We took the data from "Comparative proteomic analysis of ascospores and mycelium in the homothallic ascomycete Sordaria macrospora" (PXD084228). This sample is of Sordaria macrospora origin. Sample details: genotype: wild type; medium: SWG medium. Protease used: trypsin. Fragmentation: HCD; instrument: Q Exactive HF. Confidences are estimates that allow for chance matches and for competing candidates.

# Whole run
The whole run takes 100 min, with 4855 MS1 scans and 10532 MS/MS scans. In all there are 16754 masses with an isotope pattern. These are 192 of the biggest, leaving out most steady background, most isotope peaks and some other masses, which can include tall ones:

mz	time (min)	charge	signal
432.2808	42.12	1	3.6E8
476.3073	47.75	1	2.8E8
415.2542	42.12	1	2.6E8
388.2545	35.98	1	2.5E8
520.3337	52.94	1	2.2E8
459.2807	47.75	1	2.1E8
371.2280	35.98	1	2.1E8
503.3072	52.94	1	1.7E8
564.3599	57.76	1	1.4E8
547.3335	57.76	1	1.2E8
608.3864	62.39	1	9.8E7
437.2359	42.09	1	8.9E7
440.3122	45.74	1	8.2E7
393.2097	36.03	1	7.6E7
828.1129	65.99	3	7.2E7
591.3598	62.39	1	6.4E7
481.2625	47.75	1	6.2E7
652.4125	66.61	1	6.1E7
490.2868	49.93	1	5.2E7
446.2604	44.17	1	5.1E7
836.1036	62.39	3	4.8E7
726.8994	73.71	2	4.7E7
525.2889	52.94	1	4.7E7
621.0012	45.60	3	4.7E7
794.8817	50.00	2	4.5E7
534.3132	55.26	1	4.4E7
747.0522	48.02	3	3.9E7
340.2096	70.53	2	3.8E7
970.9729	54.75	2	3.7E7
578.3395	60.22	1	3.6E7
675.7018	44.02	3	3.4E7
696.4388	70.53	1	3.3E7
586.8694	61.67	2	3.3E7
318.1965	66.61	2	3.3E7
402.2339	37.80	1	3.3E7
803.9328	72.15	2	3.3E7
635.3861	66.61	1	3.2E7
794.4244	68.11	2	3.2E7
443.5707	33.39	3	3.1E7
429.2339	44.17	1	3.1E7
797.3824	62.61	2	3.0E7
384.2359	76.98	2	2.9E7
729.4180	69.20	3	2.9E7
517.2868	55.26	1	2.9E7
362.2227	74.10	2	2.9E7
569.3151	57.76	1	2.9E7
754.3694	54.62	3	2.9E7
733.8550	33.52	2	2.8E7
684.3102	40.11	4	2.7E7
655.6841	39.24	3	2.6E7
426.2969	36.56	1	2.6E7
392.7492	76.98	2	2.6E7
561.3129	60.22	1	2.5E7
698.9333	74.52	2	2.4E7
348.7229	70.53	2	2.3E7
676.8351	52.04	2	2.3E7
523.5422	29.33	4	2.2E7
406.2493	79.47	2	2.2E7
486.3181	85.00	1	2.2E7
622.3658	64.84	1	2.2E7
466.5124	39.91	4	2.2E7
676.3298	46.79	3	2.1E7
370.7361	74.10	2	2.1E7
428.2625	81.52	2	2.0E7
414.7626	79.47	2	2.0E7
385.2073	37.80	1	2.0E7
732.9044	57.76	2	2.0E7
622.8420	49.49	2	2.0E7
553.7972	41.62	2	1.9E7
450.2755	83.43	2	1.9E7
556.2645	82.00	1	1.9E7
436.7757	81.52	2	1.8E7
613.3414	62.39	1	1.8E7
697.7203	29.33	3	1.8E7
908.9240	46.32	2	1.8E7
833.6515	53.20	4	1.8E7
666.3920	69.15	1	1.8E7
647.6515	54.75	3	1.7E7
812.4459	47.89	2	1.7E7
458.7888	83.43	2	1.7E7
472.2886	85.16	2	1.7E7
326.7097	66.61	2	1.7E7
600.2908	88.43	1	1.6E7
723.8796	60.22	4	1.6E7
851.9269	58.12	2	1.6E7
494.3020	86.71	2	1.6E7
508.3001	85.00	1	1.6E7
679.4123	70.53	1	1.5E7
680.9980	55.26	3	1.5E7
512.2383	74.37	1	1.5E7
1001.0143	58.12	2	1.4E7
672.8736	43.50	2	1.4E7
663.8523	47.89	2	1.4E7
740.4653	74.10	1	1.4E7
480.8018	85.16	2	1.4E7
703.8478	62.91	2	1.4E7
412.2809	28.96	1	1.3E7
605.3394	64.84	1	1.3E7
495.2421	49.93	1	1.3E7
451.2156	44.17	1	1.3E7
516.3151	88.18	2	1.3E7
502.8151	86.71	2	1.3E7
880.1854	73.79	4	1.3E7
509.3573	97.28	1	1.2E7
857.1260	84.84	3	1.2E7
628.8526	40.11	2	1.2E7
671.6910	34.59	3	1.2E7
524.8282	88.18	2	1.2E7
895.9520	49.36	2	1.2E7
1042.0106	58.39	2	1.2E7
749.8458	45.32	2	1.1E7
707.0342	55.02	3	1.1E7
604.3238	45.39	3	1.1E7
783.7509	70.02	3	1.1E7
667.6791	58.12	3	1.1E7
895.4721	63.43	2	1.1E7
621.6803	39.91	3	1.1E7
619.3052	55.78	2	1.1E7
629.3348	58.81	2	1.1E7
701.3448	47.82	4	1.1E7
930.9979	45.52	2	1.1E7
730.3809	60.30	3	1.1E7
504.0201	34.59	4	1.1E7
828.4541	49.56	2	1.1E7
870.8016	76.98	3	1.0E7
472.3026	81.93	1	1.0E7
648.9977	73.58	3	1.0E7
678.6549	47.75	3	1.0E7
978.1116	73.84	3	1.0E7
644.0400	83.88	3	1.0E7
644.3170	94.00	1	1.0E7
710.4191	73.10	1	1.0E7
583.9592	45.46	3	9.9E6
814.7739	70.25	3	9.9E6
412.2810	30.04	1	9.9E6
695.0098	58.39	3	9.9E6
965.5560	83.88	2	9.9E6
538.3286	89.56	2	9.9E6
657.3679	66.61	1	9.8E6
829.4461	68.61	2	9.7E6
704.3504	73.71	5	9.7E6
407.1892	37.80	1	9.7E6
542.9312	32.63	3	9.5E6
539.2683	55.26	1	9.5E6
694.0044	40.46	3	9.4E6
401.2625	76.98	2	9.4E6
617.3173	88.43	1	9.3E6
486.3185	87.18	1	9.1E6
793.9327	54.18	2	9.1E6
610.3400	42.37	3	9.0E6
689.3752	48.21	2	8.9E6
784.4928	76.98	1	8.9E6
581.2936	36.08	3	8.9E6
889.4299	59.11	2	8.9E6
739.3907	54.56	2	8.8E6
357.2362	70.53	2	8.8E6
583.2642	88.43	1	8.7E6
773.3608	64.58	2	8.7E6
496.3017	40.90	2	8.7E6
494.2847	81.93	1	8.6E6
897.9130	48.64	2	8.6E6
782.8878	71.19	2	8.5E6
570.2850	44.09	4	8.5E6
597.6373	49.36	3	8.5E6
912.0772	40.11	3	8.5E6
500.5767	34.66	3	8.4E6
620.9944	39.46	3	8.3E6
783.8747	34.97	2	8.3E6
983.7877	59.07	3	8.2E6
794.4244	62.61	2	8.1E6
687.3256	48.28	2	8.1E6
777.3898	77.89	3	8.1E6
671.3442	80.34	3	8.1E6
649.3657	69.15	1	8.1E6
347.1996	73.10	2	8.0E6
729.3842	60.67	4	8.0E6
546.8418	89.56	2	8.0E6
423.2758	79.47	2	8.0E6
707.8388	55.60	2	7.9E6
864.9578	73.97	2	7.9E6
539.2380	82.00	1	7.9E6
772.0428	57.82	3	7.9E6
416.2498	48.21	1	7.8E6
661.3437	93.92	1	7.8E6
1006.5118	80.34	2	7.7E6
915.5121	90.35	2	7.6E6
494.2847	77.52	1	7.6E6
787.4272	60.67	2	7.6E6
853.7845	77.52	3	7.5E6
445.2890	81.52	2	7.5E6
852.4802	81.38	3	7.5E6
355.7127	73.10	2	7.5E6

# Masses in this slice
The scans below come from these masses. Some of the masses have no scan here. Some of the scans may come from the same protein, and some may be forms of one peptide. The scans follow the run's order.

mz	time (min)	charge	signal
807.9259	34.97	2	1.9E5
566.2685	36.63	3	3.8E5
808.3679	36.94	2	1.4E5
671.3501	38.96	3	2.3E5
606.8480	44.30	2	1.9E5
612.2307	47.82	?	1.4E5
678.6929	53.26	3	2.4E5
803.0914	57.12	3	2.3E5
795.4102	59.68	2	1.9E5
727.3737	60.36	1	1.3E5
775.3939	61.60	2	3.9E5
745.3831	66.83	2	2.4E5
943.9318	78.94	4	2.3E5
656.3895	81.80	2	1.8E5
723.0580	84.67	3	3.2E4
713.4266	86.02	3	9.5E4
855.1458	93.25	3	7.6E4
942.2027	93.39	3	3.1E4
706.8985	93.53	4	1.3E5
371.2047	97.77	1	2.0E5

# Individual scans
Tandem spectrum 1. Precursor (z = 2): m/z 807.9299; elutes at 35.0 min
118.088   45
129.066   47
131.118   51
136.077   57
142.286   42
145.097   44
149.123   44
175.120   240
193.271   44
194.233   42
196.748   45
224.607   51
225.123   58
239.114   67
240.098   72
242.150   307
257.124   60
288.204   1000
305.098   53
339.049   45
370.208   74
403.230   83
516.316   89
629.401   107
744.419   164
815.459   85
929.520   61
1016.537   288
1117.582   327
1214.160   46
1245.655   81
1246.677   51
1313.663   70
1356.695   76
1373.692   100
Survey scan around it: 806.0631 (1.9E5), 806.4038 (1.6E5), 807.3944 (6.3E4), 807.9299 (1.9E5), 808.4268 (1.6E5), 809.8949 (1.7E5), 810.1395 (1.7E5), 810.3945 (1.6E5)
Fragment assignments: {"y1 +R": 175.120, "y2 +L": 288.204, "y11": 1373.692, "b2 +QI": 242.150, "y11-NH3": 1356.695, "b2-NH3": 225.123, "internal-QQ": 257.124}
Call: QILIMQQDVEELR, 0.35

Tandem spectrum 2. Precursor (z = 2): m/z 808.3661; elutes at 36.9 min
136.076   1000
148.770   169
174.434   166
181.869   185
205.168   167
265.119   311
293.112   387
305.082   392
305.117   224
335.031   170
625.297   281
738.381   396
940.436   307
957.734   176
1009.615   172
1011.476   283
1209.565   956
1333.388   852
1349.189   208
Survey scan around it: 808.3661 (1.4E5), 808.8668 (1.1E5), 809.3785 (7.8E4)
Fragment assignments: {"y5": 625.297, "y6 +I": 738.381, "y8 +SD": 940.436, "y9 +A": 1011.476, "y11 +PT": 1209.565, "b2 +YE": 293.112, "a2": 265.119, "imm. Y": 136.076}
Call: YENPTASDISESFR, 0.90

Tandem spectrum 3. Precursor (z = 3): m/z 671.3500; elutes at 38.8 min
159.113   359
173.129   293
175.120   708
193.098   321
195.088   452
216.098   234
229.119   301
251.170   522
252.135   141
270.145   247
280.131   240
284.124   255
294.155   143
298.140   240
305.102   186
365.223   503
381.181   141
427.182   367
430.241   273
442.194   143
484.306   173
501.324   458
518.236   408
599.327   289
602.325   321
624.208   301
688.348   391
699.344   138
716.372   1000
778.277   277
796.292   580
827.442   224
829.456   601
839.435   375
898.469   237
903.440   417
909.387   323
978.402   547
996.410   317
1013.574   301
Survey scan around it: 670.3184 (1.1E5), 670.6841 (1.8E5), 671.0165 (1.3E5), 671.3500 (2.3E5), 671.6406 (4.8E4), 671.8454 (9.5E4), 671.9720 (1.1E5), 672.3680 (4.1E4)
Fragment assignments: {"y1 +R": 175.120, "y4 +TGP": 430.241, "y6 +TA": 602.325, "y7 +N": 716.372, "y8 +L": 829.456, "y10 +AL": 1013.574, "b3 +GPE": 284.124, "b5 +GT": 442.194, "y7-NH3": 699.344, "b10-NH3": 909.387, "internal-TPA-H2O": 252.135, "internal-TPA": 270.145}
Call: GPEGTPATQSAALLNTATGPR at M+2, 0.90

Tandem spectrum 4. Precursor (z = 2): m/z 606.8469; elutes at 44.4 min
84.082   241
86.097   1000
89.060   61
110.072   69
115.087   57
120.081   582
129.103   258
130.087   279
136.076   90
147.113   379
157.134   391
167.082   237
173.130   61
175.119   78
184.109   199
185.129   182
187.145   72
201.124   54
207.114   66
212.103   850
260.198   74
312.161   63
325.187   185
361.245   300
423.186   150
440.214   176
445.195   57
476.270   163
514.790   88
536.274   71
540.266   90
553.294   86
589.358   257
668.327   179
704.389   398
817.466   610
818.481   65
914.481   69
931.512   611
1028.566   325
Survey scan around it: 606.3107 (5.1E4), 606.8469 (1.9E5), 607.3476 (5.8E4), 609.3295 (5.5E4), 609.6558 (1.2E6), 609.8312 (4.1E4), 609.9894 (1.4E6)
Fragment assignments: {"y1 +K": 147.113, "y2 +I": 260.198, "y3 +T": 361.245, "y4 +D": 476.270, "y5 +L": 589.358, "y6 +D": 704.389, "y7 +L": 817.466, "y8 +N": 931.512, "y9 +P": 1028.566, "y9 2+": 514.790, "b2 +LA": 185.129, "y1-H2O": 129.103, "y1-NH3": 130.087, "y8-NH3": 914.481, "a2": 157.134, "internal-PN-CO": 184.109, "internal-PN": 212.103, "internal-PNL": 325.187, "internal-PNLD": 440.214, "internal-DLDT": 445.195, "internal-PNLDLD": 668.327, "imm. K-NH3": 84.082, "imm. L/I": 86.097}
Call: LAPNLDLDTIK, 0.99

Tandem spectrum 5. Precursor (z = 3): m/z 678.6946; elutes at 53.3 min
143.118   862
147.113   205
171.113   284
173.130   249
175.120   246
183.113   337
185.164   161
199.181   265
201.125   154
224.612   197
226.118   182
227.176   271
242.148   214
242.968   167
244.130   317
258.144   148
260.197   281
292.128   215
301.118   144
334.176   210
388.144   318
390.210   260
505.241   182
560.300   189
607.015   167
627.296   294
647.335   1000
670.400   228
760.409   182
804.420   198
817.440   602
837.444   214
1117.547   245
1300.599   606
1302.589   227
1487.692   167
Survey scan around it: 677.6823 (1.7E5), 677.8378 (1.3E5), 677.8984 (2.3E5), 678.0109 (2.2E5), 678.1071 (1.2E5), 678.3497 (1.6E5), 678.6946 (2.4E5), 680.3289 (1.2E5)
Fragment assignments: {"y1 +K": 147.113, "y2 +L": 260.197, "y5 +AND": 560.300, "y6 +S": 647.335, "y7 +I": 760.409, "y8 +G": 817.440, "y11 +DGQ": 1117.547, "b2 +AV": 171.113, "b3 +Y": 334.176, "b8": 804.420, "a2": 143.118, "internal-IS-CO": 173.130, "internal-IS-H2O": 183.113, "internal-IS": 201.125, "internal-LQ": 242.148, "internal-GIS": 258.144, "internal-YAG": 292.128, "internal-SAND": 388.144}
Call: AVYAGLQTLDGQGISANDLK, 0.90

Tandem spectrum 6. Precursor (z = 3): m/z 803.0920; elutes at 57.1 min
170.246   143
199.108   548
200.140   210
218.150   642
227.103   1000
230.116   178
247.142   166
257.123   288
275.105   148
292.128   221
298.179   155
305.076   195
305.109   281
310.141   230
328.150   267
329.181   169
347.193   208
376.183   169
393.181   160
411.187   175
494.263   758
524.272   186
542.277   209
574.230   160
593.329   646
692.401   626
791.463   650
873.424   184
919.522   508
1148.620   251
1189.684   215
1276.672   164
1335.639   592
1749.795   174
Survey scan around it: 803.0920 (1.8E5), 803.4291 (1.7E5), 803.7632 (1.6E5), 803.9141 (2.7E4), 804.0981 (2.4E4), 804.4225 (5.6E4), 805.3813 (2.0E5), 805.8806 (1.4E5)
Fragment assignments: {"y2 +AK": 218.150, "y3 +E": 347.193, "y4 +F": 494.263, "y5 +V": 593.329, "y6 +V": 692.401, "y7 +V": 791.463, "y8 +Q": 919.522, "y10 +TQ": 1148.620, "y11 +Q": 1276.672, "y2-H2O": 200.140, "y3-H2O": 329.181, "internal-PE-CO": 199.108, "internal-PE": 227.103, "internal-QT": 230.116, "internal-VF": 247.142, "internal-QQ": 257.123, "internal-YQ": 292.128, "internal-PET-H2O": 310.141, "internal-PET": 328.150, "internal-VFE": 376.183}
Call: GLPETTIYQGAQTQQVVVFEAK, 0.90

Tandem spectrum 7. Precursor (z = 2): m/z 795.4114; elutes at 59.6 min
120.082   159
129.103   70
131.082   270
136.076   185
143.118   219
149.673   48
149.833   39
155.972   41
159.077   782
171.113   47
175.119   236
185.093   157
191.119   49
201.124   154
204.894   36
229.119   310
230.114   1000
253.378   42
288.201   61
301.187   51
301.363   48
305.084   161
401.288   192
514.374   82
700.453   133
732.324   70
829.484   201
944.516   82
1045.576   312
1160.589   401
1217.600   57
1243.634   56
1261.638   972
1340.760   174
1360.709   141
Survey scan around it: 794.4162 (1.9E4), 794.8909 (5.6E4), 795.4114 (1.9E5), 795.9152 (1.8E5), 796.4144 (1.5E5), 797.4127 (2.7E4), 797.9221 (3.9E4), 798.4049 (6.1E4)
Fragment assignments: {"y1 +R": 175.119, "y2 +I": 288.201, "y3 +L": 401.288, "y4 +I": 514.374, "y5 +W": 700.453, "y6 +E": 829.484, "y7 +D": 944.516, "y8 +T": 1045.576, "y9 +D": 1160.589, "y10 +T": 1261.638, "y11 +V": 1360.709, "b2 +SA": 159.077, "b3 +A": 230.114, "y10-H2O": 1243.634, "a2": 131.082, "internal-AV-CO": 143.118, "internal-AV": 171.113, "internal-VT": 201.124}
Call: SAAVTDTDEWILIR, 0.99

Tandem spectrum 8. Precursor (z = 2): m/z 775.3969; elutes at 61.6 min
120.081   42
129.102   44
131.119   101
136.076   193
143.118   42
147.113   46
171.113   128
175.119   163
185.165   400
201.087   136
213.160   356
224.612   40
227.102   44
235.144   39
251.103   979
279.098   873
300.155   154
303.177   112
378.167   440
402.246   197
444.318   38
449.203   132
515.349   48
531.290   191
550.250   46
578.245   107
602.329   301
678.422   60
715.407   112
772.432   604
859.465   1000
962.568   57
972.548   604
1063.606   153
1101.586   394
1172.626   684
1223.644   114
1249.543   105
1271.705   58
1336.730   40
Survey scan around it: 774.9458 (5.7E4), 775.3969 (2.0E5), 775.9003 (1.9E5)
Fragment assignments: {"y1 +R": 175.119, "y2 +Q": 303.177, "y3 +V": 402.246, "y4 +E": 531.290, "y5 +A": 602.329, "y6 +L": 715.407, "y7 +G": 772.432, "y8 +S": 859.465, "y9 +L": 972.548, "y10 +E": 1101.586, "y11 +A": 1172.626, "y12 +V": 1271.705, "b2 +DY": 279.098, "b3 +V": 378.167, "b4 +A": 449.203, "b5 +E": 578.245, "a2": 251.103, "a5": 550.250, "internal-VA-CO": 143.118, "internal-VA": 171.113, "internal-AE": 201.087, "internal-VAE": 300.155, "imm. Y": 136.076}
Call: DYVAELSGLAEVQR, 0.99

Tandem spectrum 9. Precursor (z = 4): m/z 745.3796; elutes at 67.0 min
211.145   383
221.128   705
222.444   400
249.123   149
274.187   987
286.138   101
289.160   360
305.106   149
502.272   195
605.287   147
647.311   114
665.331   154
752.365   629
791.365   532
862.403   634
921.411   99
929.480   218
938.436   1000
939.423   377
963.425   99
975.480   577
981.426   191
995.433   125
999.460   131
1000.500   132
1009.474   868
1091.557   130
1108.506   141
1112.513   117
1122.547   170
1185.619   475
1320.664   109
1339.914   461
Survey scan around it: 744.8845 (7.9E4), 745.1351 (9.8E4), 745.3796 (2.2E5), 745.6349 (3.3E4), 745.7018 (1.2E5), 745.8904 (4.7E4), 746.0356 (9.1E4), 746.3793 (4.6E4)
Fragment assignments: {"y2 +VR": 274.187, "y5 +TDD": 605.287, "y6 +W": 791.365, "y7 +A": 862.403, "y8 +I": 975.480, "y10 +PI": 1185.619, "b3 +ADV": 286.138, "b9": 995.433, "b10 +I": 1108.506, "b12 +LV": 1320.664}
Call: ADVHDKDDVILVGAN[+0.9840]SAAPIIAWTDDVR at M+1, 0.70 or ADVHDKDDVILVGANSAAPIIAWTDDVR at M+2, 0.15
The extra dalton could be deamidation or an isotope peak.

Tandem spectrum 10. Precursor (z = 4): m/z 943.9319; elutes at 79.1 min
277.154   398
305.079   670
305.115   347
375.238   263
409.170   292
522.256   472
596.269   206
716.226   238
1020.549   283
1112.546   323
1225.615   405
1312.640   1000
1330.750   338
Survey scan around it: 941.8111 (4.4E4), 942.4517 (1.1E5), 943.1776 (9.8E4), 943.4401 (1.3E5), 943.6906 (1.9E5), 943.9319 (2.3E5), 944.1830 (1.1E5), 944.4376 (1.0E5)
Fragment assignments: {"y3 +LSR": 375.238, "y9": 1112.546, "y10 +L": 1225.615, "y11 +S": 1312.640, "b2 +IY": 277.154}
Call: IYPTYDFTHC[+57.0215]LC[+57.0215]DSFEGITHSLC[+57.0215]TTEFVLSR at M+3, 0.60

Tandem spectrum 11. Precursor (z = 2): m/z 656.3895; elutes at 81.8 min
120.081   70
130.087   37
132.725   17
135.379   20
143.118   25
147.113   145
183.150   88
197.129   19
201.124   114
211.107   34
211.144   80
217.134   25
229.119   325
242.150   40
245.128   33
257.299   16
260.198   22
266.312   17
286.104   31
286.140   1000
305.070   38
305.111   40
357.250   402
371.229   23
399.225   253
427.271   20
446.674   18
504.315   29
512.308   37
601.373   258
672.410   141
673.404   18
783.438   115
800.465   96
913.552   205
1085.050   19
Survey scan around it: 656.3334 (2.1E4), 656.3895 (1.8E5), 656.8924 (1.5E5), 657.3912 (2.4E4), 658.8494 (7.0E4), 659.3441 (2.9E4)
Fragment assignments: {"y1 +K": 147.113, "y2 +I": 260.198, "y3 +P": 357.250, "y4 +F": 504.315, "y5 +P": 601.373, "y6 +A": 672.410, "y7 +Q": 800.465, "y8 +L": 913.552, "b2 +[+27.9949]-TV": 229.119, "b3 +G": 286.140, "b4 +L": 399.225, "b5 +L": 512.308, "y1-NH3": 130.087, "y7-NH3": 783.438, "b2-H2O": 211.107, "a2": 201.124, "a4": 371.229, "internal-PI-CO": 183.150, "internal-PI": 211.144, "internal-PF-CO": 217.134, "internal-LQ": 242.150, "internal-PF": 245.128, "imm. F": 120.081}
Call: [+27.9949]-TVGLLQAPFPIK, 0.90

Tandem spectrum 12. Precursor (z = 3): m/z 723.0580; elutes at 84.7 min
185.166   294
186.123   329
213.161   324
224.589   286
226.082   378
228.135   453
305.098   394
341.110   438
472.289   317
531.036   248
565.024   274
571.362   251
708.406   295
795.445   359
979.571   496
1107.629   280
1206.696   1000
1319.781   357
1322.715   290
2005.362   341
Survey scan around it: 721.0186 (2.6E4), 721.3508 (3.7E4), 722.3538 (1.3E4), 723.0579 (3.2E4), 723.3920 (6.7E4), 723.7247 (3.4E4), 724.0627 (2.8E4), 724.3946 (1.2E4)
Fragment assignments: {"y4": 472.289, "y5 +V": 571.362, "y7 +SH": 795.445, "y9 +AL": 979.571, "y10 +Q": 1107.629, "y11 +V": 1206.696, "y12 +I": 1319.781, "y4-NH3 2+": 228.135, "b2-H2O": 226.082, "b3-H2O": 341.110, "internal-VI-CO": 185.166, "internal-VI": 213.161}
Call: ENDYLNVIVQALSHVSPLR, 0.90

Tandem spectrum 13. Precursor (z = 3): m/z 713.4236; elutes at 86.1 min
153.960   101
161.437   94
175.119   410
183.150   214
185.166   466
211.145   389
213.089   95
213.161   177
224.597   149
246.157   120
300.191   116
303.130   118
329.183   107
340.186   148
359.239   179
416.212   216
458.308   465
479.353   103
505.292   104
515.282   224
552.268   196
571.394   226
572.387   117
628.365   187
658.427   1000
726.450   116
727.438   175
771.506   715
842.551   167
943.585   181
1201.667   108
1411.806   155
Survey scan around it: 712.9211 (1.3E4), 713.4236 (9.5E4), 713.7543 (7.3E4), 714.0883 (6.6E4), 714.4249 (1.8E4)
Fragment assignments: {"y1 +R": 175.119, "y2 +A": 246.157, "y3 +L": 359.239, "y4 +V": 458.308, "y5 +L": 571.394, "y6 +S": 658.427, "y7 +L": 771.506, "y8 +A": 842.551, "y9 +T": 943.585, "y11 +EE": 1201.667, "y13 +PL": 1411.806, "b2 +LV": 213.161, "b3 +S": 300.191, "b5 +SQ": 515.282, "b6 +L": 628.365, "b7 +V": 727.438, "a2": 185.166, "internal-PL-CO": 183.150, "internal-PL": 211.145, "internal-SSQ": 303.130, "internal-SQL": 329.183, "internal-PLE": 340.186, "internal-SSQL": 416.212}
Call: LVSSQLVPLEETALSLVLAR, 0.99

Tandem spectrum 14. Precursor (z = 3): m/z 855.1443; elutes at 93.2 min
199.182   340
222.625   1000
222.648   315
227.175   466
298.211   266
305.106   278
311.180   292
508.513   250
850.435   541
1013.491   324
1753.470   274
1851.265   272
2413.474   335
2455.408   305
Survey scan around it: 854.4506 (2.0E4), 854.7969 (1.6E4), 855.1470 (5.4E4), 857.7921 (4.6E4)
Fragment assignments: {"y8": 850.435, "y9 +Y": 1013.491, "b2 +II": 227.175, "b3 +A": 298.211, "a2": 199.182}
Call: IIAAPAIVESTSLVLAYGIDVFGSR at M+1, 0.60

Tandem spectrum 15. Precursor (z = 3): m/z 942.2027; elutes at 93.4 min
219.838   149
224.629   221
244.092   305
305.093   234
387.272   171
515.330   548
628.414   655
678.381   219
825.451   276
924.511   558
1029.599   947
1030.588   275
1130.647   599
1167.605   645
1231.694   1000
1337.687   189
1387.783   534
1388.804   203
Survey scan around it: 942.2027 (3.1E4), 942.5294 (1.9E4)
Fragment assignments: {"y3 +IVR": 387.272, "y4 +Q": 515.330, "y5 +I": 628.414, "y9": 1029.599, "y10 +T": 1130.647, "y11 +T": 1231.694, "y13 +GV": 1387.783, "internal-NE": 244.092}
Call: GVPPGAILEFVNELGVTTSNSIIQIVR at M+1, 0.85

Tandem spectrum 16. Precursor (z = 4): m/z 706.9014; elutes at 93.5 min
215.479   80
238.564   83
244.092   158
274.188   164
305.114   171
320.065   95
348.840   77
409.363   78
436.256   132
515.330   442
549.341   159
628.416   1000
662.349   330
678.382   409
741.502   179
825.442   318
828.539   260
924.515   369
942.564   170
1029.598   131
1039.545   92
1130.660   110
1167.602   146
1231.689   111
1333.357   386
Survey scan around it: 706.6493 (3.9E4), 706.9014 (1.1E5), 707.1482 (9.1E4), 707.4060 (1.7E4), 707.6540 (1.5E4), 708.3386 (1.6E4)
Fragment assignments: {"y2 +VR": 274.188, "y4 +QI": 515.330, "y5 +I": 628.416, "y6 +I": 741.502, "y7 +S": 828.539, "y8 +N": 942.564, "y9 +S": 1029.598, "y10 +T": 1130.660, "y11 +T": 1231.689, "internal-NE": 244.092, "internal-PPGAI": 436.256, "internal-PPGAIL": 549.341}
Call: GVPPGAILEFVNELGVTTSNSIIQIVR at M+1, 0.90

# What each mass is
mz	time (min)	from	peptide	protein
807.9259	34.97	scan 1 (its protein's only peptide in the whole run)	QILIMQQDVEELR (only a guess)	Uncharacterized protein (A0A8S8ZES5), if the peptide is right (rests on one peptide)
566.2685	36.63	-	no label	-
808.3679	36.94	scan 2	YENPTASDISESFR	AP-2 complex subunit alpha (A0A8S8ZK12)
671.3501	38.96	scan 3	GPEGTPATQSAALLNTATGPR at M+2	ER membrane protein complex subunit 1 (A0A8S8ZUR7)
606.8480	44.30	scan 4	LAPNLDLDTIK	Ubiquitin-like modifier-activating enzyme ATG7 (A0A8S8ZXM5)
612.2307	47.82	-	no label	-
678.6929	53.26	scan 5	AVYAGLQTLDGQGISANDLK	MKT1 protein (A0A8S8ZSS4)
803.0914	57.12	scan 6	GLPETTIYQGAQTQQVVVFEAK	AP-2 complex subunit alpha (A0A8S8ZK12)
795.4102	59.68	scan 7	SAAVTDTDEWILIR	ER membrane protein complex subunit 1 (A0A8S8ZUR7)
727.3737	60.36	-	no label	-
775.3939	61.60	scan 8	DYVAELSGLAEVQR	Ubiquitin-like modifier-activating enzyme ATG7 (A0A8S8ZXM5)
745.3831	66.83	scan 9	ADVHDKDDVILVGAN[+0.9840]SAAPIIAWTDDVR at M+1 (uncertain)	ER membrane protein complex subunit 1 (A0A8S8ZUR7)
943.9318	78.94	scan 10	IYPTYDFTHC[+57.0215]LC[+57.0215]DSFEGITHSLC[+57.0215]TTEFVLSR at M+3 (uncertain)	glutamine--tRNA ligase (A0A8S8ZTZ8), if the peptide is right
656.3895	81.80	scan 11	[+27.9949]-TVGLLQAPFPIK	glutamine--tRNA ligase (A0A8S8ZTZ8)
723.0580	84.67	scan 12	ENDYLNVIVQALSHVSPLR	Uncharacterized protein (A0A8S9A0S4)
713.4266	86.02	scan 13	LVSSQLVPLEETALSLVLAR	MKT1 protein (A0A8S8ZSS4)
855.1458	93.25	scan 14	IIAAPAIVESTSLVLAYGIDVFGSR at M+1 (uncertain)	ER membrane protein complex subunit 1 (A0A8S8ZUR7), if the peptide is right
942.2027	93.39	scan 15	GVPPGAILEFVNELGVTTSNSIIQIVR at M+1	glutamine--tRNA ligase (A0A8S8ZTZ8)
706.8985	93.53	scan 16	GVPPGAILEFVNELGVTTSNSIIQIVR at M+1	glutamine--tRNA ligase (A0A8S8ZTZ8)
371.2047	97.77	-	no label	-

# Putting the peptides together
- Scans 2 and 6: 2 peptides of AP-2 complex subunit alpha (SMACR_09495, A0A8S8ZK12). These scans cover residues 788-809 and 972-985 of its 990 residues.
- Scans 3, 7 and 9: 3 peptides of ER membrane protein complex subunit 1 (SMACR_01299, A0A8S8ZUR7). These scans cover residues 228-255, 397-410 and 585-605 of its 973 residues. Scan 14 may belong here too.
- Scans 4 and 8: 2 peptides of Ubiquitin-like modifier-activating enzyme ATG7 (SMACR_06539, A0A8S8ZXM5). These scans cover residues 349-359 and 655-668 of its 696 residues.
- Scans 5 and 13: 2 peptides of MKT1 protein (SMACR_02537, A0A8S8ZSS4). These scans cover residues 369-388 and 706-725 of its 745 residues.
- Scans 11, 15 and 16: 2 peptides of glutamine--tRNA ligase (SMACR_03036, A0A8S8ZTZ8). These scans cover residues 385-411 and 494-505 of its 651 residues. Scan 10 may belong here too.